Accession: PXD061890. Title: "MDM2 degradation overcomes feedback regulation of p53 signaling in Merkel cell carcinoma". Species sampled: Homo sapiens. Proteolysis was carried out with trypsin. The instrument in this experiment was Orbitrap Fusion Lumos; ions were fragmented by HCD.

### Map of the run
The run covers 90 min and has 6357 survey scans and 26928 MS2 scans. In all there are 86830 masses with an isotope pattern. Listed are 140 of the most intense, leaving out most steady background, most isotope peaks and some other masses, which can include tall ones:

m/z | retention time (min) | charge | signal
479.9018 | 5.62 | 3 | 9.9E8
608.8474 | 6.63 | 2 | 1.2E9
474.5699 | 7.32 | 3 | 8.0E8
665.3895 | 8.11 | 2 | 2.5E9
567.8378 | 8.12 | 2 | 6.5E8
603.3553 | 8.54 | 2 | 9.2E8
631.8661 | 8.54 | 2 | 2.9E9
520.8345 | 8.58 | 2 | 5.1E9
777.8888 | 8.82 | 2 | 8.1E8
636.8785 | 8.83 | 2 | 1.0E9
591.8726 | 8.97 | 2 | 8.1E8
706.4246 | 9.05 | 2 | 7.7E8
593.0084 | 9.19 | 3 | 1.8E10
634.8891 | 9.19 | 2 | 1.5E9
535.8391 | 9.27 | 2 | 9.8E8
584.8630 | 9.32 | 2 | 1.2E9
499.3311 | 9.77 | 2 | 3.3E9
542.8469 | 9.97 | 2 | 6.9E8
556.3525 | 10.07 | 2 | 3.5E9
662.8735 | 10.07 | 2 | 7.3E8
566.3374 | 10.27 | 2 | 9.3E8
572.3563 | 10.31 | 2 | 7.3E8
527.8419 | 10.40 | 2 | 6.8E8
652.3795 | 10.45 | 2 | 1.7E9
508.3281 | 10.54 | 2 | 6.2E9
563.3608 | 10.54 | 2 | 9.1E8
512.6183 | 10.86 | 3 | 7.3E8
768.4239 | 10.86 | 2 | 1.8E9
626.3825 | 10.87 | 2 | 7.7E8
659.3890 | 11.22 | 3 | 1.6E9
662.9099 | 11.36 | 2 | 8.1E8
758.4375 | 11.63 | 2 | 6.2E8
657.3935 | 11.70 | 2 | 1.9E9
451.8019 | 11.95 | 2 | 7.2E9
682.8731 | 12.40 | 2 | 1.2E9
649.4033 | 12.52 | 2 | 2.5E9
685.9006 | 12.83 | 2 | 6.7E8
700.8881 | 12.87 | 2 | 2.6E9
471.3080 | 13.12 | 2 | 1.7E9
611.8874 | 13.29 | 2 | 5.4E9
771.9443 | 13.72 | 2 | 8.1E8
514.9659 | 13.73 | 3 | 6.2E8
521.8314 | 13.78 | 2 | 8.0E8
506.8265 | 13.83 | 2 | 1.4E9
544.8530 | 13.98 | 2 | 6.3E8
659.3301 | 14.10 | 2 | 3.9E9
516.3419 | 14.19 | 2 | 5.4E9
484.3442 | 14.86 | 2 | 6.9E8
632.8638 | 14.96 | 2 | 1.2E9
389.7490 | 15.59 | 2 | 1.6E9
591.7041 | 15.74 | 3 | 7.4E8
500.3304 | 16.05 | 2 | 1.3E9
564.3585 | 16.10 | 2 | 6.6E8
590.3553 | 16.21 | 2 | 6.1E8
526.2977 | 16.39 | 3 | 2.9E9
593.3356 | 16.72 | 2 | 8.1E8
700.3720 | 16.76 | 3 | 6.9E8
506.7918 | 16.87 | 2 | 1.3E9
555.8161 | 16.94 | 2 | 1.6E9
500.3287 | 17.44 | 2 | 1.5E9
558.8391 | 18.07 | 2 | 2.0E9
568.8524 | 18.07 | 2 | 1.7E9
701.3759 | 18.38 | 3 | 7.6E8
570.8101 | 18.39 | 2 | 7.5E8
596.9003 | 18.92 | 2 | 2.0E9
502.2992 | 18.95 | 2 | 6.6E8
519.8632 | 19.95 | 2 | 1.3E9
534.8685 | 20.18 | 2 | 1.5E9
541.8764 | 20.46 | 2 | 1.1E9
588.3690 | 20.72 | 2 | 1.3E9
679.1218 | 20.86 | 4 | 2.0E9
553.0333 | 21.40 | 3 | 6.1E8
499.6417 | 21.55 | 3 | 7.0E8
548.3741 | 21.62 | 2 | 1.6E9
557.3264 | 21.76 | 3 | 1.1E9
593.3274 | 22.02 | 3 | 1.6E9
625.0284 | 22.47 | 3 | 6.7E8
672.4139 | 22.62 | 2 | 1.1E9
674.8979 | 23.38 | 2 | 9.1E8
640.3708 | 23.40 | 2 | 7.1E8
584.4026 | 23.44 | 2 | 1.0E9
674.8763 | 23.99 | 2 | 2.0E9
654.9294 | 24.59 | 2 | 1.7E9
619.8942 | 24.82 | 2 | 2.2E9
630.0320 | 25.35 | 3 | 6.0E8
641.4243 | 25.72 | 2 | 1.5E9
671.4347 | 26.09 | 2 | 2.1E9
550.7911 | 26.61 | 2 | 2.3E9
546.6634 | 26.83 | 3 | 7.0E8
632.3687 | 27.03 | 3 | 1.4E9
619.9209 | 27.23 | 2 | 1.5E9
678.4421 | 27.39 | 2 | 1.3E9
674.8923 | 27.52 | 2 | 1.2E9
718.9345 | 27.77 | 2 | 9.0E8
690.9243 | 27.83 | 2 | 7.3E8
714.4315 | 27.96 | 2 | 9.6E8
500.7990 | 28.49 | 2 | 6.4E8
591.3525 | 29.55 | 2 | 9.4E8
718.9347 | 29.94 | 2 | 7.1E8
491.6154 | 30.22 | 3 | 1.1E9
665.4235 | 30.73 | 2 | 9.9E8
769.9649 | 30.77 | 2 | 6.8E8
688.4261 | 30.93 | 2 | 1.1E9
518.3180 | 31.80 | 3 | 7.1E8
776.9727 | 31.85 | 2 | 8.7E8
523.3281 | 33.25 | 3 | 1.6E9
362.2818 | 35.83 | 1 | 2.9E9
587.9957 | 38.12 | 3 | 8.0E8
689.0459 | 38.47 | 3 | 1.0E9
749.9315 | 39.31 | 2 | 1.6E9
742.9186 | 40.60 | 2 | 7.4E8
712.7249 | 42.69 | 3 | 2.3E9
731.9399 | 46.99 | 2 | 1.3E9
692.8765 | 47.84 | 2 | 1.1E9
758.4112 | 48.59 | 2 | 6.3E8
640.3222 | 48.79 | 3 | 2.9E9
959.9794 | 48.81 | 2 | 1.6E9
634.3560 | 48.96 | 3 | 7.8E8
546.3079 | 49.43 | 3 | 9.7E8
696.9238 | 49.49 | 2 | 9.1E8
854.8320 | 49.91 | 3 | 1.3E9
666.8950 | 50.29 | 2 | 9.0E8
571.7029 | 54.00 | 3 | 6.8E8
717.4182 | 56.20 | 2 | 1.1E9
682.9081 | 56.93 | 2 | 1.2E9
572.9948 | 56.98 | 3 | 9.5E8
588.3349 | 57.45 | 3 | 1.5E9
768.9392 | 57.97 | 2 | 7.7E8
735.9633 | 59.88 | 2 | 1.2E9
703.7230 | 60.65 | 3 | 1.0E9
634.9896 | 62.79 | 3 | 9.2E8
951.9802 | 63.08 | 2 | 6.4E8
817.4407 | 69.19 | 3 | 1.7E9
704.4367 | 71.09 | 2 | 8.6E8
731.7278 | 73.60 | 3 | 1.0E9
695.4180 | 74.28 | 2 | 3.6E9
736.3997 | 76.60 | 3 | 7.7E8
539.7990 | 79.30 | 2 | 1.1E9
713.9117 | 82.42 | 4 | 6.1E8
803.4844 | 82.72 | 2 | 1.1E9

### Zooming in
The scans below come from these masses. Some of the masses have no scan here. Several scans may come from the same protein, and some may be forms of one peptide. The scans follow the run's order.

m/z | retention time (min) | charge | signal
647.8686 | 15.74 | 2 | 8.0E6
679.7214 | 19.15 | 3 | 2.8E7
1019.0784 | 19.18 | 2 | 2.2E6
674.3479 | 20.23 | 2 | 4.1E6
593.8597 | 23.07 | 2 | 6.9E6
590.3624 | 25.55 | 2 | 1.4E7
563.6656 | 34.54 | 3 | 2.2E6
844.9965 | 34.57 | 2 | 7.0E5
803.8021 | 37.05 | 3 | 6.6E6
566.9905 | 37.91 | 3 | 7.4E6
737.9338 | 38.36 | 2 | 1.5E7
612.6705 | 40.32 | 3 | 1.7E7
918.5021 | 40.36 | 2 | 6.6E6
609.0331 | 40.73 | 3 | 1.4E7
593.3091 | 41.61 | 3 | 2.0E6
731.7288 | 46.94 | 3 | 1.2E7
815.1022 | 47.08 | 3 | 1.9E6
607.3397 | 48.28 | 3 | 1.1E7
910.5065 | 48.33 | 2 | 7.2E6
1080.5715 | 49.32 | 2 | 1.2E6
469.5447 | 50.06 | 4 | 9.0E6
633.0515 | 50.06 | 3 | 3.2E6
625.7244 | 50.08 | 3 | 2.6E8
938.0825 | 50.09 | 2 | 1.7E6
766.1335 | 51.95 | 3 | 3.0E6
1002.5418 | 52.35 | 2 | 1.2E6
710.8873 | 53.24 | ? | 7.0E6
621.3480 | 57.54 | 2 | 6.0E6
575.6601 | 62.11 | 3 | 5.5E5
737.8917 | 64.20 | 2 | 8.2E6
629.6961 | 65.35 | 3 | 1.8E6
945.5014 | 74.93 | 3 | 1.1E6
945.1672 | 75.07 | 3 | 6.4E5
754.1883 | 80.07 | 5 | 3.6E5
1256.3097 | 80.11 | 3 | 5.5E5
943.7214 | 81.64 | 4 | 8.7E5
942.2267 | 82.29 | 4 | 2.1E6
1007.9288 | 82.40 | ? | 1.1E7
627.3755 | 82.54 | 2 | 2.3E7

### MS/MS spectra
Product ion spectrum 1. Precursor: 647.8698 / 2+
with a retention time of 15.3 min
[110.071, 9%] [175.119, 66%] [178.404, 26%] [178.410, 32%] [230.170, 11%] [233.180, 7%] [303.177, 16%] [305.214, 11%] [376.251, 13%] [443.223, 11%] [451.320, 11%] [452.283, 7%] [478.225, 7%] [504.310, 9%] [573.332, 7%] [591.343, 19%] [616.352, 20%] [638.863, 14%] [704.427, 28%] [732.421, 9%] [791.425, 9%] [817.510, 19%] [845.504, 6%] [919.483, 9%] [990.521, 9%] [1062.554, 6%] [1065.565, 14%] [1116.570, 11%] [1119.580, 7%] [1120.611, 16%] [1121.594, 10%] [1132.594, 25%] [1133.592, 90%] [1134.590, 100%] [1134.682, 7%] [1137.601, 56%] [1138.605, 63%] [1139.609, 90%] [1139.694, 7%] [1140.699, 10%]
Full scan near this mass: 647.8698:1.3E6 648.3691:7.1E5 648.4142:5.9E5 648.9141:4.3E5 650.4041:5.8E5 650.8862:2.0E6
Interpretation: (+304.21)-AQSLLSTDR (confidence 99%)
From: 26S proteasome non-ATPase regulatory subunit 11 (PSMD11, O00231)
Labelled peaks: [(175.119, "y1"), (478.225, "y4"), (791.425, "y7"), (919.483, "y8"), (376.251, "b1"), (504.310, "b2"), (591.343, "b3"), (704.427, "b4"), (817.510, "b5"), (1120.611, "b8"), (573.332, "b3-H2O"), (638.863, "parent-H2O++"), (305.214, "tag ion")]

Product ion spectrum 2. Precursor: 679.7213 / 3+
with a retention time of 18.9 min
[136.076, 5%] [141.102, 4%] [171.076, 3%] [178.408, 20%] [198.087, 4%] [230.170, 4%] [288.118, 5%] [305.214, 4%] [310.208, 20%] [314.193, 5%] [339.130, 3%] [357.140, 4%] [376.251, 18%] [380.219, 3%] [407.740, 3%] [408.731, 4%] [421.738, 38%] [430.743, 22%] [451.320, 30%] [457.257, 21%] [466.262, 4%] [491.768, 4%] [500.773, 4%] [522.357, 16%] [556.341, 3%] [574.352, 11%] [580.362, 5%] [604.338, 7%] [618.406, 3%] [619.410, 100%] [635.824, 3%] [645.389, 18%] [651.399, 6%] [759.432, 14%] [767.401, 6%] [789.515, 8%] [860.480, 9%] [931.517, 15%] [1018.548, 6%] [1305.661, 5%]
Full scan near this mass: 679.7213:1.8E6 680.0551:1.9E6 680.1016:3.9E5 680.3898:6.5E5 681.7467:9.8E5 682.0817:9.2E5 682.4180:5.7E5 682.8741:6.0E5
Interpretation: (+304.21)-APTANTASTEGLPAK(+304.21) (confidence 99%)
From: Serine/threonine-protein kinase MRCK gamma (CDC42BPG, Q6DT37)
Labelled peaks: [(451.320, "y1"), (522.357, "y2"), (619.410, "y3"), (310.208, "y3++"), (789.515, "y5"), (376.251, "b1"), (574.352, "b3"), (645.389, "b4"), (759.432, "b5"), (860.480, "b6"), (931.517, "b7"), (1018.548, "b8"), (1305.661, "b11"), (556.341, "b3-H2O"), (288.118, "internal TEG"), (305.214, "tag ion")]

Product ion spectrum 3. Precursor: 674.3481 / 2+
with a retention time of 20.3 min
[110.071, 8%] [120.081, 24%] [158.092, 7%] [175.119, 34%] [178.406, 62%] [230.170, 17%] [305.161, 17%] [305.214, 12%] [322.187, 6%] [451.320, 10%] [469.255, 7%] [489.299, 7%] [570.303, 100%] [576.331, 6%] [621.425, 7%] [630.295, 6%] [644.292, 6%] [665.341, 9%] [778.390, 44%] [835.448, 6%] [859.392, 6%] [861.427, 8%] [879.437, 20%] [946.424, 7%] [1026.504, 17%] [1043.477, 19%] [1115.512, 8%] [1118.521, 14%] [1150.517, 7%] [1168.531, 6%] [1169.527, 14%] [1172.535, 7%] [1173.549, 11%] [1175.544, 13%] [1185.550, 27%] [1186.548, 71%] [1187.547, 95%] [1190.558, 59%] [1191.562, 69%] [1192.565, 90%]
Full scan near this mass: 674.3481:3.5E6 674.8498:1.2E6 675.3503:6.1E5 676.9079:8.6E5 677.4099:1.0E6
Interpretation: (+304.21)-PSSSDTFFR (confidence 99%)
From: Bridge-like lipid transfer protein family member 3B (BLTP3B, A0JNW5)
Labelled peaks: [(175.119, "y1"), (322.187, "y2"), (469.255, "y3"), (570.303, "y4"), (859.392, "y7"), (946.424, "y8"), (489.299, "b2"), (576.331, "b3"), (778.390, "b5"), (879.437, "b6"), (1026.504, "b7"), (158.092, "y1-NH3"), (305.161, "y2-NH3"), (861.427, "b6-H2O"), (665.341, "parent-H2O++"), (120.081, "imm F"), (305.214, "tag ion")]

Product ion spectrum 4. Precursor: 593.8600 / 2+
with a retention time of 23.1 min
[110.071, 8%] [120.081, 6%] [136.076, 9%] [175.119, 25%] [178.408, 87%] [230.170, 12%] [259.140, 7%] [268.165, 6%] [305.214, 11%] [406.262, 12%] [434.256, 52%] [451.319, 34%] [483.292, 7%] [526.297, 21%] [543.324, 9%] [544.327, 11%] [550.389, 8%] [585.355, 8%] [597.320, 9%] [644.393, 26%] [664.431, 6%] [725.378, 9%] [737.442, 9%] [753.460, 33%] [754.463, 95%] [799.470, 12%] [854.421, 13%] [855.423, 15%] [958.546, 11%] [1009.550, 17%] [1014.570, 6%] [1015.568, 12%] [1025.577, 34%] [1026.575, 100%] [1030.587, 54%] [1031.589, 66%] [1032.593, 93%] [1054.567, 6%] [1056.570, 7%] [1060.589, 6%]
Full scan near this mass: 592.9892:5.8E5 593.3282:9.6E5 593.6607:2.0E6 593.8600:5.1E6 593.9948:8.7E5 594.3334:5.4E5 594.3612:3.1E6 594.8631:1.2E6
Interpretation: (+304.21)-EPLPGLTR (confidence 90%)
From: Leukocyte receptor cluster member 8 (LENG8, Q96PV6)
Labelled peaks: [(175.119, "y1"), (543.324, "y5"), (753.460, "y7"), (434.256, "b1"), (644.393, "b3"), (259.140, "y2-NH3"), (526.297, "y5-NH3"), (406.262, "a1"), (305.214, "tag ion")]

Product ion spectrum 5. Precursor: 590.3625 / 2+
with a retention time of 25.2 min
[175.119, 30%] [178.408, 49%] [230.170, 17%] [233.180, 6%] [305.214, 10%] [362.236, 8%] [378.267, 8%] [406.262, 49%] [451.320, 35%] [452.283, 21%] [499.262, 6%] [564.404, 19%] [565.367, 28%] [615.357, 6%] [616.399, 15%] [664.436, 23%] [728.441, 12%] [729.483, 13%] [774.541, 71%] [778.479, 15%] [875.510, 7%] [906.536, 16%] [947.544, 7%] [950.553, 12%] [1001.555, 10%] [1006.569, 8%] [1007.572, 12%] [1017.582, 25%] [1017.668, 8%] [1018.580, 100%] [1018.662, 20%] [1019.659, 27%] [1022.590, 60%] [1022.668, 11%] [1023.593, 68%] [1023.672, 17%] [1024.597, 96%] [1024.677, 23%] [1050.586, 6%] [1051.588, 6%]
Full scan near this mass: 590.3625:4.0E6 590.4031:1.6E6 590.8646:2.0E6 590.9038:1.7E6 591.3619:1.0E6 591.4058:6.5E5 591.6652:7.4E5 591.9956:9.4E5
Interpretation: (+304.21)-FIVNQVR (confidence 99%)
From: Rho GTPase-activating protein 18 (ARHGAP18, Q8N392)
Labelled peaks: [(175.119, "y1"), (615.357, "y5"), (728.441, "y6"), (452.283, "b1"), (565.367, "b2"), (664.436, "b3"), (778.479, "b4"), (906.536, "b5"), (499.262, "y4-NH3"), (305.214, "tag ion")]

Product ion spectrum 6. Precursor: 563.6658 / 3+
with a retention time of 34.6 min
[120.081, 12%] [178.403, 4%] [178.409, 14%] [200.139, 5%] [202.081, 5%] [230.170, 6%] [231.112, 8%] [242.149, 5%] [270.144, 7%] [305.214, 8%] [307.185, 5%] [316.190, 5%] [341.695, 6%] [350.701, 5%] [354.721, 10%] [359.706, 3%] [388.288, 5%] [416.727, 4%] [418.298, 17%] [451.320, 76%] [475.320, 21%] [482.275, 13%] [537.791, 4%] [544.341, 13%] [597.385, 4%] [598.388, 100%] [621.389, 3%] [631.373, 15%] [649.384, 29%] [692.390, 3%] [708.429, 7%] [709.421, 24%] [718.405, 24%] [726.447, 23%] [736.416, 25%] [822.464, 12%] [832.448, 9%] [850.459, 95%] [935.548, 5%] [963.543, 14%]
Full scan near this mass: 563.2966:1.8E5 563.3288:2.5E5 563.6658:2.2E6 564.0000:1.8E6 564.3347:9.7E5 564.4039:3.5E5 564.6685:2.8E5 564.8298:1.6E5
Interpretation: (+304.21)-LGSSSNLQFK(+304.21) (confidence 99%)
From: Disks large homolog 5 (DLG5, Q8TDM6)
Labelled peaks: [(451.320, "y1"), (598.388, "y2"), (726.447, "y3"), (418.298, "b1"), (475.320, "b2"), (649.384, "b4"), (736.416, "b5"), (850.459, "b6"), (963.543, "b7"), (709.421, "y3-NH3"), (544.341, "b3-H2O"), (631.373, "b4-H2O"), (718.405, "b5-H2O"), (832.448, "b6-H2O"), (621.389, "a4"), (822.464, "a6"), (935.548, "a7"), (202.081, "internal SN"), (242.149, "internal LQ"), (120.081, "imm F"), (305.214, "tag ion")]

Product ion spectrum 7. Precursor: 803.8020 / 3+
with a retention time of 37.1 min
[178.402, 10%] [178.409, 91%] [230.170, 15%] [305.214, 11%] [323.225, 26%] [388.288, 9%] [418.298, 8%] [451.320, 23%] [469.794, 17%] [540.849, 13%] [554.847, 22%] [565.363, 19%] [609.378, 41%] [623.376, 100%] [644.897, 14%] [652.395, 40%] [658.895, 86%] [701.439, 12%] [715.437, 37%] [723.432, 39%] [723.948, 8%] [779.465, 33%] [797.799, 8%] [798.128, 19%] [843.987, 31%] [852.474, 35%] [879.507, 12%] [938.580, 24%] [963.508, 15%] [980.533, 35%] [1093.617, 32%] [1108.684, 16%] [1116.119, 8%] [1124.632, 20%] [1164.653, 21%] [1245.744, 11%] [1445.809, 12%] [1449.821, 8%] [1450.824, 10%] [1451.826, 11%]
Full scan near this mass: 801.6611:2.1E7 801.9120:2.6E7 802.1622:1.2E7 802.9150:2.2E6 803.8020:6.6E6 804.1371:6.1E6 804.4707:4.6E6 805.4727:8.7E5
Interpretation: no reliable match

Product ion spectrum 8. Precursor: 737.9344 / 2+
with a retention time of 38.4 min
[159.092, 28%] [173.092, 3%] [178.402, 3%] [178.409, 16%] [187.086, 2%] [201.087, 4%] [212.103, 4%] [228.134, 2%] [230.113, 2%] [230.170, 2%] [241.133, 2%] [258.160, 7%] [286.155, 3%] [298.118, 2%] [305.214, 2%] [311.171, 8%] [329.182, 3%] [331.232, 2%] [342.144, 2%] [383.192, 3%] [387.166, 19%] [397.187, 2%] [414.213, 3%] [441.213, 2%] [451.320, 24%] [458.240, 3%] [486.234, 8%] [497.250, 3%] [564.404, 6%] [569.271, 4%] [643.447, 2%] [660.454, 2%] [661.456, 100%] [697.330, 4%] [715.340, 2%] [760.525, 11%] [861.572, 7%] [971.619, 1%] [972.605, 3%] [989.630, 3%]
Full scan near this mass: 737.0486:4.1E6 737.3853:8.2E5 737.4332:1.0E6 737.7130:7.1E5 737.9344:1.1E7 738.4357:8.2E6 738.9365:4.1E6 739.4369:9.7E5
Interpretation: AEWVQTVPLK(+304.21) (confidence 99%)
From: Serine/threonine-protein kinase MRCK gamma (CDC42BPG, Q6DT37)
Labelled peaks: [(451.320, "y1"), (564.404, "y2"), (661.456, "y3"), (760.525, "y4"), (861.572, "y5"), (989.630, "y6"), (201.087, "b2"), (387.166, "b3"), (486.234, "b4"), (715.340, "b6"), (643.447, "y3-H2O"), (971.619, "y6-H2O"), (972.605, "y6-NH3"), (697.330, "b6-H2O"), (173.092, "a2"), (458.240, "a4"), (212.103, "internal QT-H2O"), (228.134, "internal VQ"), (230.113, "internal QT"), (258.160, "internal WV-CO"), (286.155, "internal WV"), (311.171, "internal VQT-H2O"), (329.182, "internal VQT"), (414.213, "internal WVQ"), (159.092, "imm W"), (305.214, "tag ion")]

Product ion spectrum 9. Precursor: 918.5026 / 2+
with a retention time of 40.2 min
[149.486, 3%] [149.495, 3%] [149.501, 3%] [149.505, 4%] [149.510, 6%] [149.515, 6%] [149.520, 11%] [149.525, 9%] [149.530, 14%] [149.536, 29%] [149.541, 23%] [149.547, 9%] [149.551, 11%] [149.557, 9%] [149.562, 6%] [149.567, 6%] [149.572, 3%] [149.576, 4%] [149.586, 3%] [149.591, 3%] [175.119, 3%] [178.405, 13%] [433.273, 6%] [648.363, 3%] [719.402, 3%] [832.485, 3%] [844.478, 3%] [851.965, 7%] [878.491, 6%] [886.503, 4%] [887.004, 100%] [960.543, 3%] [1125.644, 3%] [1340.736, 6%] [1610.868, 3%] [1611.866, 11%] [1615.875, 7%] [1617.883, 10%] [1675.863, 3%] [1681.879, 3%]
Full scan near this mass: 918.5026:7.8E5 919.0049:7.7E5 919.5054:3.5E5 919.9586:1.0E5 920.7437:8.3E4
Interpretation: (+304.21)-QSQALQQELAM(+15.99)LR (confidence 90%)
From: Serine/threonine-protein kinase MRCK gamma (CDC42BPG, Q6DT37)
Labelled peaks: [(175.119, "y1"), (433.273, "b1"), (648.363, "b3"), (719.402, "b4"), (832.485, "b5"), (960.543, "b6"), (886.503, "parent-CH4SO++")]

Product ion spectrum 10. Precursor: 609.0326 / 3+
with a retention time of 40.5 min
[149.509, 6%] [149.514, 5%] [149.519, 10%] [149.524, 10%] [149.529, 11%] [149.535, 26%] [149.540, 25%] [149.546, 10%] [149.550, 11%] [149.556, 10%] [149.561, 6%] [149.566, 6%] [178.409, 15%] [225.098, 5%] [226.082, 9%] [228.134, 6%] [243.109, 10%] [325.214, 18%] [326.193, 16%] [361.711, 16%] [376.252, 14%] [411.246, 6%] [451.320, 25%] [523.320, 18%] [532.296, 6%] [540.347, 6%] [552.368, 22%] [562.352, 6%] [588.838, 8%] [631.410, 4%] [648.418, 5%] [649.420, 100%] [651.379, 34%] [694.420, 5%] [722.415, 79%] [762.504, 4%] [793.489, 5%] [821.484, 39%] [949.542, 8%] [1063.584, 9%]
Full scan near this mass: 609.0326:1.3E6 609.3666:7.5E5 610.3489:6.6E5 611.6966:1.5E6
Interpretation: (+304.21)-AFQAVQNLPTK(+304.21) (confidence 99%)
From: Rho GTPase-activating protein 18 (ARHGAP18, Q8N392)
Labelled peaks: [(451.320, "y1"), (552.368, "y2"), (649.420, "y3"), (325.214, "y3++"), (762.504, "y4"), (376.252, "b1"), (523.320, "b2"), (651.379, "b3"), (722.415, "b4"), (821.484, "b5"), (949.542, "b6"), (1063.584, "b7"), (631.410, "y3-H2O"), (694.420, "a4"), (793.489, "a5"), (228.134, "internal VQ"), (243.109, "internal QN")]

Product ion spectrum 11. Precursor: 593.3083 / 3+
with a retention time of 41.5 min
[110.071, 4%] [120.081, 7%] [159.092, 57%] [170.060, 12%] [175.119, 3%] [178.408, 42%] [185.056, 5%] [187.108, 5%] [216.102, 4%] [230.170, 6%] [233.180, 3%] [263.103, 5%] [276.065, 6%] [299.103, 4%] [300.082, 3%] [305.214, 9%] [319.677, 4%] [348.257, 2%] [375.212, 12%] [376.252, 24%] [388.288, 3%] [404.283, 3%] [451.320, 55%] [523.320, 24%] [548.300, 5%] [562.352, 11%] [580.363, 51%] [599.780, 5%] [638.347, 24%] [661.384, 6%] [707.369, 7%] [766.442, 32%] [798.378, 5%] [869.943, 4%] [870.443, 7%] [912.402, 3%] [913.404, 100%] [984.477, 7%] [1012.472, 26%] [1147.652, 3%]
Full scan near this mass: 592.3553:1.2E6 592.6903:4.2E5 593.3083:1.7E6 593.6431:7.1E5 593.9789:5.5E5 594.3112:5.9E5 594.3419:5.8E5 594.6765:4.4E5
Interpretation: (+304.21)-AFDC(+57.02)DVWEK(+304.21) (confidence 99%)
From: Zinc finger protein 655 (ZNF655, Q8N720)
Labelled peaks: [(451.320, "y1"), (580.363, "y2"), (766.442, "y3"), (376.252, "b1"), (523.320, "b2"), (638.347, "b3"), (798.378, "b4"), (913.404, "b5"), (1012.472, "b6"), (562.352, "y2-H2O"), (375.212, "y3-NH3++"), (348.257, "a1"), (984.477, "a6"), (263.103, "internal FD"), (276.065, "internal DC(+57.02)"), (120.081, "imm F"), (159.092, "imm W"), (305.214, "tag ion")]

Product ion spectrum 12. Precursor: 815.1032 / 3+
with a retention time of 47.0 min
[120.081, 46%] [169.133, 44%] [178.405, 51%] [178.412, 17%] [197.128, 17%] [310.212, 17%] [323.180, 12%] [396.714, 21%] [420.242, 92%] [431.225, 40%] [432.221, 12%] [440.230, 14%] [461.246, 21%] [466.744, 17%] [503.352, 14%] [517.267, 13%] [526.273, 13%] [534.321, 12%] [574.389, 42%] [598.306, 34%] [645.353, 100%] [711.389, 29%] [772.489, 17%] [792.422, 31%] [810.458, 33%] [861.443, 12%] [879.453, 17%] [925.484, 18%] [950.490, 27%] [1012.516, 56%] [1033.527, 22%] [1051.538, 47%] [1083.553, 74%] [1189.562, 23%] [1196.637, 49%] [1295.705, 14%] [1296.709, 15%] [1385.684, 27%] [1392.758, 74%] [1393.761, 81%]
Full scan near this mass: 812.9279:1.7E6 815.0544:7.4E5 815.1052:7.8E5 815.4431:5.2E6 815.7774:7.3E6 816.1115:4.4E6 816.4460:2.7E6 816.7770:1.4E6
Interpretation: (+304.21)-DPQFSATPVLASDVIHAQSR (confidence 99%)
From: Serine/threonine-protein kinase MRCK gamma (CDC42BPG, Q6DT37)
Labelled peaks: [(461.246, "y4"), (598.306, "y5"), (711.389, "y6"), (810.458, "y7"), (925.484, "y8"), (1012.516, "y9"), (1083.553, "y10"), (1196.637, "y11"), (1295.705, "y12"), (1392.758, "y13"), (420.242, "b1"), (645.353, "b3"), (792.422, "b4"), (879.453, "b5"), (950.490, "b6"), (1051.538, "b7"), (861.443, "b5-H2O"), (1033.527, "b7-H2O"), (169.133, "internal PV-CO"), (197.128, "internal PV"), (310.212, "internal PVL"), (120.081, "imm F"), (1296.709, "y12 isotope"), (1393.761, "y13 isotope")]

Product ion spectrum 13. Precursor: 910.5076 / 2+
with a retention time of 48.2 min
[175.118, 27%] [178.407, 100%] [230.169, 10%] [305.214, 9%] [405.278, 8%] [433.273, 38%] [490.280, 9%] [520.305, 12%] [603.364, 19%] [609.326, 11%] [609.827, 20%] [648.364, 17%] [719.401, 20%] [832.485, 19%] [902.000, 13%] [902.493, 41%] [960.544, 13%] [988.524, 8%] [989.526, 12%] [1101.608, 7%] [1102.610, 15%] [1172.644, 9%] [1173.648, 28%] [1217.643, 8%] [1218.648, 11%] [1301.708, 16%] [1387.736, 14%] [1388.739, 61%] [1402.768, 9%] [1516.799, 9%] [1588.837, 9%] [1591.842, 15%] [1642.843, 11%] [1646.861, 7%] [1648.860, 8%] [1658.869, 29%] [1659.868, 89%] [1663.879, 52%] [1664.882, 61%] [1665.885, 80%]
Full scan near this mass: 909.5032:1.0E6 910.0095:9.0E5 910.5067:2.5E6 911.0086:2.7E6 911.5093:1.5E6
Relative to scan 9, the neutral mass is about 15.99 Da lighter. Recurring here: scan 9's b1, b3, b4, b5, b6 and y1.
Interpretation: (+304.21)-QSQALQQELAMLR (confidence 99%)
From: Serine/threonine-protein kinase MRCK gamma (CDC42BPG, Q6DT37)
Labelled peaks: [(175.118, "y1"), (490.280, "y4"), (603.364, "y5"), (988.524, "y8"), (1101.608, "y9"), (1172.644, "y10"), (1387.736, "y12"), (433.273, "b1"), (520.305, "b2"), (648.364, "b3"), (719.401, "b4"), (832.485, "b5"), (960.544, "b6"), (1217.643, "b8"), (405.278, "a1"), (305.214, "tag ion"), (1218.648, "b8 isotope")]

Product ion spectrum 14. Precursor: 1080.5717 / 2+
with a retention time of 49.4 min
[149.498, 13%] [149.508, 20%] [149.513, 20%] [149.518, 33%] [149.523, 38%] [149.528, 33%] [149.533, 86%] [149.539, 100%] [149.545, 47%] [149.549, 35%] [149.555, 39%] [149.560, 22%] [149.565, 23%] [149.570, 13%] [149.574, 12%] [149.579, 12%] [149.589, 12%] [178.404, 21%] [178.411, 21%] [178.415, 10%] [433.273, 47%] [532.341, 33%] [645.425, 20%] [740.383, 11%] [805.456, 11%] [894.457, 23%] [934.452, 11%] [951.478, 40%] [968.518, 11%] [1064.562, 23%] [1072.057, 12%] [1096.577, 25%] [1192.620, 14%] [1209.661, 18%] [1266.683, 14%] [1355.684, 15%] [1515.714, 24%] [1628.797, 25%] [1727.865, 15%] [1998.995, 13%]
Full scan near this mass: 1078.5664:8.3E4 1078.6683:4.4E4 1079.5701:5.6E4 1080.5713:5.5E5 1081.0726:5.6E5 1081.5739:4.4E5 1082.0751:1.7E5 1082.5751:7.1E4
Interpretation: (+304.21)-QVLC(+57.02)YQLGPGPGPWQR (confidence 99%)
From: Serine/threonine-protein kinase MRCK gamma (CDC42BPG, Q6DT37)
Labelled peaks: [(740.383, "y6"), (894.457, "y8"), (951.478, "y9"), (1064.562, "y10"), (1192.620, "y11"), (1355.684, "y12"), (1515.714, "y13"), (1628.797, "y14"), (1727.865, "y15"), (433.273, "b1"), (532.341, "b2"), (645.425, "b3"), (805.456, "b4"), (968.518, "b5"), (1096.577, "b6"), (1209.661, "b7"), (1266.683, "b8"), (934.452, "y9-NH3"), (1072.057, "parent-NH3++")]

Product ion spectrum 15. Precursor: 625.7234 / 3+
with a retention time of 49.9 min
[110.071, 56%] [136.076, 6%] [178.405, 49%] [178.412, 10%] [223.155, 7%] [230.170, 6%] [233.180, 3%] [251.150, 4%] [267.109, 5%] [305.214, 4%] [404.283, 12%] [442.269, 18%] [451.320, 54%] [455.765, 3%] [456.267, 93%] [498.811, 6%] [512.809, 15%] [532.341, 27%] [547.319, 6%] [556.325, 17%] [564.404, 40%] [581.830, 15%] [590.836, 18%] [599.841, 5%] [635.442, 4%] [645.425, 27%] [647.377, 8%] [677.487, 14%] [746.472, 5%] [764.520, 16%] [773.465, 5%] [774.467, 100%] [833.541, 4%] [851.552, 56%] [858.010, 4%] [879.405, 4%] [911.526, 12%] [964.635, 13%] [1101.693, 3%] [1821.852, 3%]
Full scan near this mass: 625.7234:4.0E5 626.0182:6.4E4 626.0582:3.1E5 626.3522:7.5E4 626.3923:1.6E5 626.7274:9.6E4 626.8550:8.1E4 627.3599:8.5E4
Interpretation: (+304.21)-VQIEHISSLIK(+304.21) (confidence 99%)
From: 26S proteasome non-ATPase regulatory subunit 11 (PSMD11, O00231)
Labelled peaks: [(451.320, "y1"), (564.404, "y2"), (677.487, "y3"), (764.520, "y4"), (851.552, "y5"), (964.635, "y6"), (1101.693, "y7"), (404.283, "b1"), (532.341, "b2"), (645.425, "b3"), (774.467, "b4"), (911.526, "b5"), (456.267, "b5++"), (512.809, "b6++"), (556.325, "b7++"), (599.841, "b8++"), (833.541, "y5-H2O"), (547.319, "b7-H2O++"), (590.836, "b8-H2O++"), (647.377, "b9-H2O++"), (746.472, "a4"), (223.155, "internal HI-CO"), (251.150, "internal HI"), (267.109, "internal EH"), (110.071, "imm H"), (305.214, "tag ion")]

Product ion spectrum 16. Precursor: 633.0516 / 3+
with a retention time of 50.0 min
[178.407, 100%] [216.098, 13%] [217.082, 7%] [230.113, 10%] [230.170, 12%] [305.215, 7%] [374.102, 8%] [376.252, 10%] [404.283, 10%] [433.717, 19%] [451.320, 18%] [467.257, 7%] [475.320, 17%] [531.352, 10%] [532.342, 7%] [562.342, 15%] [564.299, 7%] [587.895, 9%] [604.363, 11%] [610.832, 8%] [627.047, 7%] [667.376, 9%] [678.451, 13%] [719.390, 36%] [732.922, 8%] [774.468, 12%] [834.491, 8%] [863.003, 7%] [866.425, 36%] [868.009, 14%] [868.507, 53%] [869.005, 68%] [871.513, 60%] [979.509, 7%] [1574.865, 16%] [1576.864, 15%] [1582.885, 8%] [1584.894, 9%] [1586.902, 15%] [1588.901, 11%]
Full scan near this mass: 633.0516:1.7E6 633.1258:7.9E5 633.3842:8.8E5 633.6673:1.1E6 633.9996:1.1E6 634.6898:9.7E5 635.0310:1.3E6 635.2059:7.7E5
Interpretation: no reliable match

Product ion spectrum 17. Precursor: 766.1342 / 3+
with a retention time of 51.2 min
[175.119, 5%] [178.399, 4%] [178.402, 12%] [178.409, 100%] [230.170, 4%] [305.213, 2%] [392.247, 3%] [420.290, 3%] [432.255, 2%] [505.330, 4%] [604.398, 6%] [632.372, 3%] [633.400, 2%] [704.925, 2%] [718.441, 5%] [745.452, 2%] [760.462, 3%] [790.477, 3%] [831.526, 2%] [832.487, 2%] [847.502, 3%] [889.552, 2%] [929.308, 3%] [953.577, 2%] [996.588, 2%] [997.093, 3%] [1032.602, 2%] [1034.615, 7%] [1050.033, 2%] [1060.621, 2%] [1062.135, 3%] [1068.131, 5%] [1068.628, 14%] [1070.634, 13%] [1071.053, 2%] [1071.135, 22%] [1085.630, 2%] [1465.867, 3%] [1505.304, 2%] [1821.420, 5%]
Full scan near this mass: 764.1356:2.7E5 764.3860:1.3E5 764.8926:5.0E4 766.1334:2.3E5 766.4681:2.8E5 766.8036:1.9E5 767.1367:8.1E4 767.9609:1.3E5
Interpretation: (+304.21)-SLVNLGGSK(+304.21)SISISVAR (confidence 99%)
From: Keratin, type II cytoskeletal 1 (KRT1, P04264) (or a close relative)
Labelled peaks: [(175.119, "y1"), (432.255, "y4"), (632.372, "y6"), (745.452, "y7"), (832.487, "y8"), (704.925, "y11++"), (1465.867, "y12"), (392.247, "b1"), (505.330, "b2"), (604.398, "b3"), (718.441, "b4"), (831.526, "b5"), (1032.602, "b8"), (760.462, "parent-NH3+++"), (305.213, "tag ion")]

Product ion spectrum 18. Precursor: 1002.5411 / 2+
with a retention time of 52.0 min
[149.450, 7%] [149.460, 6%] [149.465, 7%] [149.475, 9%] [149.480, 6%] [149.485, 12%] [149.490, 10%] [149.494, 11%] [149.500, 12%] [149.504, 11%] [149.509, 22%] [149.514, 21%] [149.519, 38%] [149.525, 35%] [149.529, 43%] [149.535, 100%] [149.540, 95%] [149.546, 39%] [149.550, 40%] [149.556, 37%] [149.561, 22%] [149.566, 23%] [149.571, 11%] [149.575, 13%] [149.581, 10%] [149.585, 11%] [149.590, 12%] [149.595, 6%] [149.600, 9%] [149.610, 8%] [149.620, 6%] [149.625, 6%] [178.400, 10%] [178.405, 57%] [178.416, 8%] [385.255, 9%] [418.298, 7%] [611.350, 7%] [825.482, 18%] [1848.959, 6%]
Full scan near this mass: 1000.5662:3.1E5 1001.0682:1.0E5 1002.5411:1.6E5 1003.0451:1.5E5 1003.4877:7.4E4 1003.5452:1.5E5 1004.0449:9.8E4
Interpretation: (+304.21)-IC(+57.02)TANVTDTIPEPLR (confidence 70%)
From: Lon protease homolog, mitochondrial (LONP1, P36776), if the peptide is right
Labelled peaks: [(385.255, "y3"), (611.350, "y5"), (825.482, "y7"), (418.298, "b1")]

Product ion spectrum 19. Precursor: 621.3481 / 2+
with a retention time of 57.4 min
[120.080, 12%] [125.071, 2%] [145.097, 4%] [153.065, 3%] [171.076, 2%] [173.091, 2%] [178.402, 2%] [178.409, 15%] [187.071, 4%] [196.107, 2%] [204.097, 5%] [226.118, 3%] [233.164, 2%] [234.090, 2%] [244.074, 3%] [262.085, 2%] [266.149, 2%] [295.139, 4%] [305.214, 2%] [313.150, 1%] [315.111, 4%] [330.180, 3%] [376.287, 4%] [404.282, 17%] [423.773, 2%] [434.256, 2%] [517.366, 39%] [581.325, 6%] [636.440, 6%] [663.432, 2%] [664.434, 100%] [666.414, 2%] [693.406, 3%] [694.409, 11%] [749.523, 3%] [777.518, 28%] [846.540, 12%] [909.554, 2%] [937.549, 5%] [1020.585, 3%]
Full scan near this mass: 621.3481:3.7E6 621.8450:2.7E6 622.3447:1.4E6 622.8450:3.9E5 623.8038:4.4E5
Interpretation: (+304.21)-VLFIC(+57.02)TAN (confidence 99%)
From: Lon protease homolog, mitochondrial (LONP1, P36776)
Labelled peaks: [(204.097, "y2"), (404.282, "b1"), (517.366, "b2"), (664.434, "b3"), (777.518, "b4"), (937.549, "b5"), (187.071, "y2-NH3"), (1020.585, "b6-H2O"), (376.287, "a1"), (636.440, "a3"), (749.523, "a4"), (909.554, "a5"), (145.097, "internal TA-CO"), (173.091, "internal TA"), (234.090, "internal C(+57.02)T-CO"), (244.074, "internal C(+57.02)T-H2O"), (262.085, "internal C(+57.02)T"), (120.080, "imm F"), (305.214, "tag ion")]

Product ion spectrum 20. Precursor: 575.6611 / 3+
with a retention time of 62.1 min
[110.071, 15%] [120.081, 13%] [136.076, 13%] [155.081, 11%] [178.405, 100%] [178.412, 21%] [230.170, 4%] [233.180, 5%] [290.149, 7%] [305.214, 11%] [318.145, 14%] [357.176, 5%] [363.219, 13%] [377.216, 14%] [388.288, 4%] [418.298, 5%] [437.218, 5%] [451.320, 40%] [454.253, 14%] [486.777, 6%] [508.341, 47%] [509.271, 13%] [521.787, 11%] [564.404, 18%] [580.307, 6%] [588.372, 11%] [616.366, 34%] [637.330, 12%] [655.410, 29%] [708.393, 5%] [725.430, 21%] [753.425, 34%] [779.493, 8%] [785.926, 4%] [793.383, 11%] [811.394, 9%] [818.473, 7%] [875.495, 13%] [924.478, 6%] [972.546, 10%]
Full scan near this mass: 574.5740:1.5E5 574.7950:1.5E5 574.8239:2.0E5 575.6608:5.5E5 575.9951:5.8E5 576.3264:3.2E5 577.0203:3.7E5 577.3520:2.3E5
Interpretation: no peptide assigned

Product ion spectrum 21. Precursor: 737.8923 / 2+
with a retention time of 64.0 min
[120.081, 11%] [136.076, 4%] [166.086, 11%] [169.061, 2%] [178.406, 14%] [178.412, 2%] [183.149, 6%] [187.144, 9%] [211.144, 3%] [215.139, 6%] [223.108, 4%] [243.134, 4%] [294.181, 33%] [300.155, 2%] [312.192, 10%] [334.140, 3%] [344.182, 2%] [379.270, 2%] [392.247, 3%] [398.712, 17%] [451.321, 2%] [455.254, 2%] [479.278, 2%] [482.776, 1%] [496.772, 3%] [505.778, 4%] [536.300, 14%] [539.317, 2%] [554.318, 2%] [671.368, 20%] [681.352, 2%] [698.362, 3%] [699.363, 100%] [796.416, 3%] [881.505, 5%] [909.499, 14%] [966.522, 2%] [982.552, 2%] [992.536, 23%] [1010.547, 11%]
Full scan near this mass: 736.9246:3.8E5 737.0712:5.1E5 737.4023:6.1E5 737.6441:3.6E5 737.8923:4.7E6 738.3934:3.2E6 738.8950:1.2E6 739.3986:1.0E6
Interpretation: (+304.21)-SSGYPLTIEGF (confidence 99%)
From: Heterogeneous nuclear ribonucleoprotein U-like protein 1 (HNRNPUL1, Q9BUJ2)
Labelled peaks: [(166.086, "y1"), (223.108, "y2"), (392.247, "b1"), (479.278, "b2"), (536.300, "b3"), (699.363, "b4"), (796.416, "b5"), (909.499, "b6"), (1010.547, "b7"), (334.140, "y3-H2O"), (681.352, "b4-H2O"), (992.536, "b7-H2O"), (671.368, "a4"), (881.505, "a6"), (982.552, "a7"), (183.149, "internal PL-CO"), (187.144, "internal LT-CO"), (211.144, "internal PL"), (215.139, "internal LT"), (243.134, "internal IE"), (294.181, "internal PLT-H2O"), (300.155, "internal IEG"), (312.192, "internal PLT"), (344.182, "internal TIE"), (554.318, "internal PLTIE"), (120.081, "imm F"), (136.076, "imm Y")]

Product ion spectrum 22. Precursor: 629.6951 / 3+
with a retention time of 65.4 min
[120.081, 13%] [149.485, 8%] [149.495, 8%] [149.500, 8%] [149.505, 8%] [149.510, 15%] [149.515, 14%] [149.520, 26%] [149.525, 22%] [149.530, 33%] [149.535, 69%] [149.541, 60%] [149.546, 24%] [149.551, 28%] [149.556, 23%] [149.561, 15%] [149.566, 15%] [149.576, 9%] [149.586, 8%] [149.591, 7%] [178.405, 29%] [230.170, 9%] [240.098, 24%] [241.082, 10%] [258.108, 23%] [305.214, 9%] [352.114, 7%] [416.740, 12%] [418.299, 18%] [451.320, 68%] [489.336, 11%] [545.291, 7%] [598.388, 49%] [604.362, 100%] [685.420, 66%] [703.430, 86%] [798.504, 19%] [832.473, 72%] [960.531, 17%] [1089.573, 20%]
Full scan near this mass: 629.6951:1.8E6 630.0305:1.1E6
Interpretation: (+304.21)-LADVEQELSFK(+304.21) (confidence 99%)
From: Disks large homolog 5 (DLG5, Q8TDM6)
Labelled peaks: [(451.320, "y1"), (598.388, "y2"), (685.420, "y3"), (798.504, "y4"), (418.299, "b1"), (489.336, "b2"), (604.362, "b3"), (703.430, "b4"), (832.473, "b5"), (960.531, "b6"), (1089.573, "b7"), (240.098, "internal EQ-H2O"), (258.108, "internal EQ"), (120.081, "imm F"), (305.214, "tag ion")]

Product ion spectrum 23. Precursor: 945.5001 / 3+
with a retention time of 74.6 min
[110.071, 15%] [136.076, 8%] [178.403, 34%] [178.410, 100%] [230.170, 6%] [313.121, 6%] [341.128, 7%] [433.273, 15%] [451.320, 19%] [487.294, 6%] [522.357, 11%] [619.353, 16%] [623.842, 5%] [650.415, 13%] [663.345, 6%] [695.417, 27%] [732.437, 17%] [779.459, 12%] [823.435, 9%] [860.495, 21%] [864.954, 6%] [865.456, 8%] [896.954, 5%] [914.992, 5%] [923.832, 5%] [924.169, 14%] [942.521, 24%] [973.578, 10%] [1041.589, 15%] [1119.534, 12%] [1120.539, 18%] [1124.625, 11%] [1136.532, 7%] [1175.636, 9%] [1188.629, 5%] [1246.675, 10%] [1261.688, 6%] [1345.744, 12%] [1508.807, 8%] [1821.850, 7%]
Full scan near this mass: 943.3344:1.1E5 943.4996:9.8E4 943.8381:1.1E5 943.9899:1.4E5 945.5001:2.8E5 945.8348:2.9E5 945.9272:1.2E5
Interpretation: (+304.21)-QWIQISDAVYHM(+15.99)VYEQAK(+304.21) as its M+1 isotope (confidence 99%)
From: Protein Niban 2 (NIBAN2, Q96TA1)
Labelled peaks: [(451.320, "y1"), (522.357, "y2"), (650.415, "y3"), (779.459, "y4"), (942.521, "y5"), (1041.589, "y6"), (1188.629, "y7"), (663.345, "y8++"), (433.273, "b1"), (619.353, "b2"), (732.437, "b3"), (860.495, "b4"), (973.578, "b5"), (1175.636, "b7"), (1246.675, "b8"), (1345.744, "b9"), (1508.807, "b10"), (823.435, "b11++"), (896.954, "b12++"), (1124.625, "y7-CH4SO"), (1261.688, "y8-CH4SO"), (923.832, "parent-CH4SO+++"), (110.071, "imm H"), (136.076, "imm Y"), (924.169, "parent-CH4SO+++ isotope")]

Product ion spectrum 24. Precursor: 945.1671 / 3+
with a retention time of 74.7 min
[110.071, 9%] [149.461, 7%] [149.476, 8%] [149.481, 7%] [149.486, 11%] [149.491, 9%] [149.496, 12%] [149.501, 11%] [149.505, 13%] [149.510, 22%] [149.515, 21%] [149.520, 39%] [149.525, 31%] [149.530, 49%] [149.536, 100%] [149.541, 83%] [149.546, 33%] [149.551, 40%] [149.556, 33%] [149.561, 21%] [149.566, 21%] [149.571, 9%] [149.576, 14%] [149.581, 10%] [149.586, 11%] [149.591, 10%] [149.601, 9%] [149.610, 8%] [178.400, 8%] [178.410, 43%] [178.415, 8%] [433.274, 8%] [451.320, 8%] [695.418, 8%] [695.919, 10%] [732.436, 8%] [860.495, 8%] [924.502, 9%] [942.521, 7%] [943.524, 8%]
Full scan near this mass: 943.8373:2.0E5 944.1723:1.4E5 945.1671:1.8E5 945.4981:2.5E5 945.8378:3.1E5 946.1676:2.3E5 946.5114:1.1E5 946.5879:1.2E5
Interpretation: (+304.21)-QWIQISDAVYHM(+15.99)VYEQAK(+304.21) (confidence 90%)
From: Protein Niban 2 (NIBAN2, Q96TA1)
Labelled peaks: [(451.320, "y1"), (942.521, "y5"), (433.274, "b1"), (732.436, "b3"), (860.495, "b4"), (924.502, "y5-H2O"), (110.071, "imm H"), (943.524, "y5 isotope")]

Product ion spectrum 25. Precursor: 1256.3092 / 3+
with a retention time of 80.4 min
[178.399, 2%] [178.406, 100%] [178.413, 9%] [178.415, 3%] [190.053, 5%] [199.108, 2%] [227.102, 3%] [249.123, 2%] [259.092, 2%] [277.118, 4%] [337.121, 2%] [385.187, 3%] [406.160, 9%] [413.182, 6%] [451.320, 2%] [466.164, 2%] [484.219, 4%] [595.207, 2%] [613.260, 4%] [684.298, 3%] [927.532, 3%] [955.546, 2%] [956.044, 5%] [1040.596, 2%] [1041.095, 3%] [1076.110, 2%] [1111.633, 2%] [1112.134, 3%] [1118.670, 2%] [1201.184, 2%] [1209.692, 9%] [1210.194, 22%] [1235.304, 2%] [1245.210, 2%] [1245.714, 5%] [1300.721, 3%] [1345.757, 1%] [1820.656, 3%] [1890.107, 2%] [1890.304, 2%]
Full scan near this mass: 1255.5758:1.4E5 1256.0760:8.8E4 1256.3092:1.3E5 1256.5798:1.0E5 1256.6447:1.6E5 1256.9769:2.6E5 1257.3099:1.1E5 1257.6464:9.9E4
Interpretation: (+42.01)-M(+15.99)FEEPEWAEAAPVAAGLGPVISRPPPAASSQNK(+304.21) (confidence 90%)
From: Ribosomal RNA-processing protein 8 (RRP8, O43159)
Labelled peaks: [(451.320, "y1"), (1300.721, "y10"), (955.546, "y16++"), (1040.596, "y18++"), (1076.110, "y19++"), (1111.633, "y20++"), (1209.692, "y22++"), (1245.210, "y23++"), (190.053, "b1"), (337.121, "b2"), (466.164, "b3"), (595.207, "b4"), (1201.184, "y22-NH3++"), (1041.095, "y18++ isotope"), (1112.134, "y20++ isotope"), (1210.194, "y22++ isotope"), (1245.714, "y23++ isotope")]

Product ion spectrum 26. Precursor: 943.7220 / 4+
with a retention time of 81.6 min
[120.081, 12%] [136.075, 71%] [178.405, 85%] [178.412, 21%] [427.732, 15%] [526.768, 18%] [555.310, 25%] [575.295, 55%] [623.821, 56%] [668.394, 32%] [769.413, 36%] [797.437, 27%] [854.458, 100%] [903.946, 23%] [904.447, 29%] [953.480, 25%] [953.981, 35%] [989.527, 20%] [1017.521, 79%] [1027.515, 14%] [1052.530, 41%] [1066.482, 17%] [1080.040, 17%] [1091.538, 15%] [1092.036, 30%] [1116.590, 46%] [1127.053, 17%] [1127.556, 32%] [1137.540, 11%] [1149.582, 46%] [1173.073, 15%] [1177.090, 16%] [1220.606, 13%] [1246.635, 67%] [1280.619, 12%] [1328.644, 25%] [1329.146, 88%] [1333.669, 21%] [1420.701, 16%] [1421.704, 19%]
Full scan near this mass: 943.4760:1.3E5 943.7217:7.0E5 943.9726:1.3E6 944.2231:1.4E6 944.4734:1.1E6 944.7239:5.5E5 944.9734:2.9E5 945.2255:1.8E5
Interpretation: (+304.21)-SYIEGYVPSQADVAVFEAVSSPPPADLC(+57.02)HALR + a sodium ion in place of a proton (+21.982 Da) (site open) (confidence 40%)
From: Elongation factor 1-beta (EEF1B2, P24534), if the peptide is right
Labelled peaks: [(769.413, "y6"), (1052.530, "y9"), (526.768, "y9++"), (1149.582, "y10"), (575.295, "y10++"), (1246.635, "y11"), (623.821, "y11++"), (1333.669, "y12"), (1420.701, "y13"), (1328.644, "y25++"), (1127.556, "y31+++"), (555.310, "b2"), (668.394, "b3"), (797.437, "b4"), (854.458, "b5"), (1017.521, "b6"), (1116.590, "b7"), (989.527, "a6"), (120.081, "imm F"), (136.075, "imm Y"), (1421.704, "y13 isotope")]

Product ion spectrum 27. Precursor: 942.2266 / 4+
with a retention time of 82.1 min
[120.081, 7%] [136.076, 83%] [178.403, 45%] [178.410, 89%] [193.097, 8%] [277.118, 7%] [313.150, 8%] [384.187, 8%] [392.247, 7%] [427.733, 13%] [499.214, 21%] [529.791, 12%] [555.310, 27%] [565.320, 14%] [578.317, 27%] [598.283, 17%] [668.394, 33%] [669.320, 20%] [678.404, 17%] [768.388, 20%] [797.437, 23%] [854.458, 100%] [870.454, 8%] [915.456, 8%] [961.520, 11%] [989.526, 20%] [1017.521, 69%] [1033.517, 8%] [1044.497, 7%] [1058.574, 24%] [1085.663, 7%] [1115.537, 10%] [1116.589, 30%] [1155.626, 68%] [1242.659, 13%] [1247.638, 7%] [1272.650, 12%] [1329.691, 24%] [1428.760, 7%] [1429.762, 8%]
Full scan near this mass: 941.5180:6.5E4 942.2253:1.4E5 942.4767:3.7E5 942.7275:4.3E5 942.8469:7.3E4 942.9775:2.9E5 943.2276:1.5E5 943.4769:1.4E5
Interpretation: (+304.21)-SYIEGYVPSQADVAVFEAVSSPPPADLC(+57.02)H(+15.99)ALR (confidence 15%) / (+304.21)-SYIEGYVPSQADVAVFEAVSSP(+15.99)PPADLC(+57.02)HALR (confidence 5%) / (+304.21)-SYIEGYVPSQADVAVFEAVSSPP(+15.99)PADLC(+57.02)HALR (confidence 5%) / (+304.21)-SYIEGYVPSQADVAVFEAVSSPPP(+15.99)ADLC(+57.02)HALR (confidence 5%)
From: Elongation factor 1-beta (EEF1B2, P24534), if the peptide is right
Labelled peaks, taking the likeliest candidate: [(768.388, "y14++"), (392.247, "b1"), (555.310, "b2"), (668.394, "b3"), (797.437, "b4"), (854.458, "b5"), (1017.521, "b6"), (1116.589, "b7"), (989.526, "a6"), (277.118, "internal FE"), (313.150, "internal PSQ"), (384.187, "internal PSQA"), (499.214, "internal PSQAD"), (598.283, "internal PSQADV"), (120.081, "imm F"), (136.076, "imm Y")]

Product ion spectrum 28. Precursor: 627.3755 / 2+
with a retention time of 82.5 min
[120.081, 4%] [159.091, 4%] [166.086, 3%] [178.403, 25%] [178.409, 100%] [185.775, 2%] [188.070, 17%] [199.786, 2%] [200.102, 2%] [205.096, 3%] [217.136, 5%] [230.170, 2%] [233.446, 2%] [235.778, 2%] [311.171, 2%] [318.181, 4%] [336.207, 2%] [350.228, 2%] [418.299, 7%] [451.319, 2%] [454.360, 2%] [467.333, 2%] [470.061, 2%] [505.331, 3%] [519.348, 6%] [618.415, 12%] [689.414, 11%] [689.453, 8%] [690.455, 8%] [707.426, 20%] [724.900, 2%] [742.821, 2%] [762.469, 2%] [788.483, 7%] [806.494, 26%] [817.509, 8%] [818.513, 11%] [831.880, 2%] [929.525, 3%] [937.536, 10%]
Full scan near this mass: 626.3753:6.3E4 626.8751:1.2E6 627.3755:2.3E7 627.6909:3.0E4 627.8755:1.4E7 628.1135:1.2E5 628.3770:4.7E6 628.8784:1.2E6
Interpretation: (+304.21)-LSLAQLSAF (confidence 90%)
From: Leukocyte receptor cluster member 8 (LENG8, Q96PV6)
Labelled peaks: [(166.086, "y1"), (418.299, "b1"), (505.331, "b2"), (618.415, "b3"), (689.453, "b4"), (817.509, "b5"), (120.081, "imm F")]

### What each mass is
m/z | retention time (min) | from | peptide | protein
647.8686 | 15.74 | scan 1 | (+304.21)-AQSLLSTDR | PSMD11
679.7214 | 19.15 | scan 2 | (+304.21)-APTANTASTEGLPAK(+304.21) | CDC42BPG
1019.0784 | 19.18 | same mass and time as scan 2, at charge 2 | (+304.21)-APTANTASTEGLPAK(+304.21) | CDC42BPG
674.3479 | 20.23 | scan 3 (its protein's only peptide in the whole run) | (+304.21)-PSSSDTFFR | BLTP3B (rests on one peptide)
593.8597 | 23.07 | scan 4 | (+304.21)-EPLPGLTR | LENG8
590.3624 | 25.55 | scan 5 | (+304.21)-FIVNQVR | ARHGAP18
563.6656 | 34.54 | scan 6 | (+304.21)-LGSSSNLQFK(+304.21) | DLG5
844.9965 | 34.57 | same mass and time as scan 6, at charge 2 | (+304.21)-LGSSSNLQFK(+304.21) | DLG5
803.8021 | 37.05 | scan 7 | unassigned | -
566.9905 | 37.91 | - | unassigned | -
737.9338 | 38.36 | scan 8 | AEWVQTVPLK(+304.21) | CDC42BPG
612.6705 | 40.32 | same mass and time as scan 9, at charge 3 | (+304.21)-QSQALQQELAM(+15.99)LR | CDC42BPG
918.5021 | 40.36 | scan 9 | (+304.21)-QSQALQQELAM(+15.99)LR | CDC42BPG
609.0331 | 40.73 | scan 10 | (+304.21)-AFQAVQNLPTK(+304.21) | ARHGAP18
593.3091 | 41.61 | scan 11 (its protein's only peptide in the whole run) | (+304.21)-AFDC(+57.02)DVWEK(+304.21) | ZNF655 (rests on one peptide)
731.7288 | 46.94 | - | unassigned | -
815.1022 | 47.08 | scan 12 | (+304.21)-DPQFSATPVLASDVIHAQSR | CDC42BPG
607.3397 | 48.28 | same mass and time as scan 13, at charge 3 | (+304.21)-QSQALQQELAMLR | CDC42BPG
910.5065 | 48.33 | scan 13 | (+304.21)-QSQALQQELAMLR | CDC42BPG
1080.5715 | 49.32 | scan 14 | (+304.21)-QVLC(+57.02)YQLGPGPGPWQR | CDC42BPG
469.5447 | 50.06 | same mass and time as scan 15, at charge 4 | (+304.21)-VQIEHISSLIK(+304.21) | PSMD11
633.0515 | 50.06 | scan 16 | unassigned | -
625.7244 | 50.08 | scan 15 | (+304.21)-VQIEHISSLIK(+304.21) | PSMD11
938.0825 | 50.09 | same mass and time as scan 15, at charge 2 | (+304.21)-VQIEHISSLIK(+304.21) | PSMD11
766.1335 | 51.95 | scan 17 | (+304.21)-SLVNLGGSK(+304.21)SISISVAR | KRT1 (or a close relative)
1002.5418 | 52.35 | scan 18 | (+304.21)-IC(+57.02)TANVTDTIPEPLR (uncertain) | LONP1, if the peptide is right
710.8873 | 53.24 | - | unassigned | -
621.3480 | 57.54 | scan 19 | (+304.21)-VLFIC(+57.02)TAN | LONP1
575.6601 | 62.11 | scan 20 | unassigned | -
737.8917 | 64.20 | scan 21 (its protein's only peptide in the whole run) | (+304.21)-SSGYPLTIEGF | HNRNPUL1 (rests on one peptide)
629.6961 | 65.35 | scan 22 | (+304.21)-LADVEQELSFK(+304.21) | DLG5
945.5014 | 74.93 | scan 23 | (+304.21)-QWIQISDAVYHM(+15.99)VYEQAK(+304.21) as its M+1 isotope | NIBAN2
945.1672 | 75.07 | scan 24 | (+304.21)-QWIQISDAVYHM(+15.99)VYEQAK(+304.21) | NIBAN2
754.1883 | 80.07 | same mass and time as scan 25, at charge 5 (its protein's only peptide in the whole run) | (+42.01)-M(+15.99)FEEPEWAEAAPVAAGLGPVISRPPPAASSQNK(+304.21) | RRP8 (rests on one peptide)
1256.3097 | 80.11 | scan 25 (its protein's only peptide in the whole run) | (+42.01)-M(+15.99)FEEPEWAEAAPVAAGLGPVISRPPPAASSQNK(+304.21) | RRP8 (rests on one peptide)
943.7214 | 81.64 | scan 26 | (+304.21)-SYIEGYVPSQADVAVFEAVSSPPPADLC(+57.02)HALR with a sodium ion in place of a proton (+21.982 Da); the site is not settled (only a guess) | EEF1B2, if the peptide is right
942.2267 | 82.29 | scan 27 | (+304.21)-SYIEGYVPSQADVAVFEAVSSPPPADLC(+57.02)H(+15.99)ALR (only a guess) | EEF1B2, if the peptide is right
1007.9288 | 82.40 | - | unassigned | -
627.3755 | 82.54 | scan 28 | (+304.21)-LSLAQLSAF | LENG8

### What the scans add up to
- Scans 1 and 15: 2 peptides of 26S proteasome non-ATPase regulatory subunit 11 (PSMD11, O00231). These scans cover residues 12-20 and 345-355 of its 422 residues.
- Scans 2, 8, 9, 12, 13 and 14: 5 peptides of Serine/threonine-protein kinase MRCK gamma (CDC42BPG, Q6DT37). These scans cover residues 783-795, 861-875, 1003-1022, 1202-1217 and 1345-1354 of its 1551 residues.
- Scans 4 and 28: 2 peptides of Leukocyte receptor cluster member 8 (LENG8, Q96PV6). These scans cover residues 338-345 and 792-800 of its 800 residues.
- Scans 5 and 10: 2 peptides of Rho GTPase-activating protein 18 (ARHGAP18, Q8N392). These scans cover residues 422-432 and 528-534 of its 663 residues.
- Scans 6 and 22: 2 peptides of Disks large homolog 5 (DLG5, Q8TDM6). These scans cover residues 1261-1270 and 1605-1615 of its 1919 residues.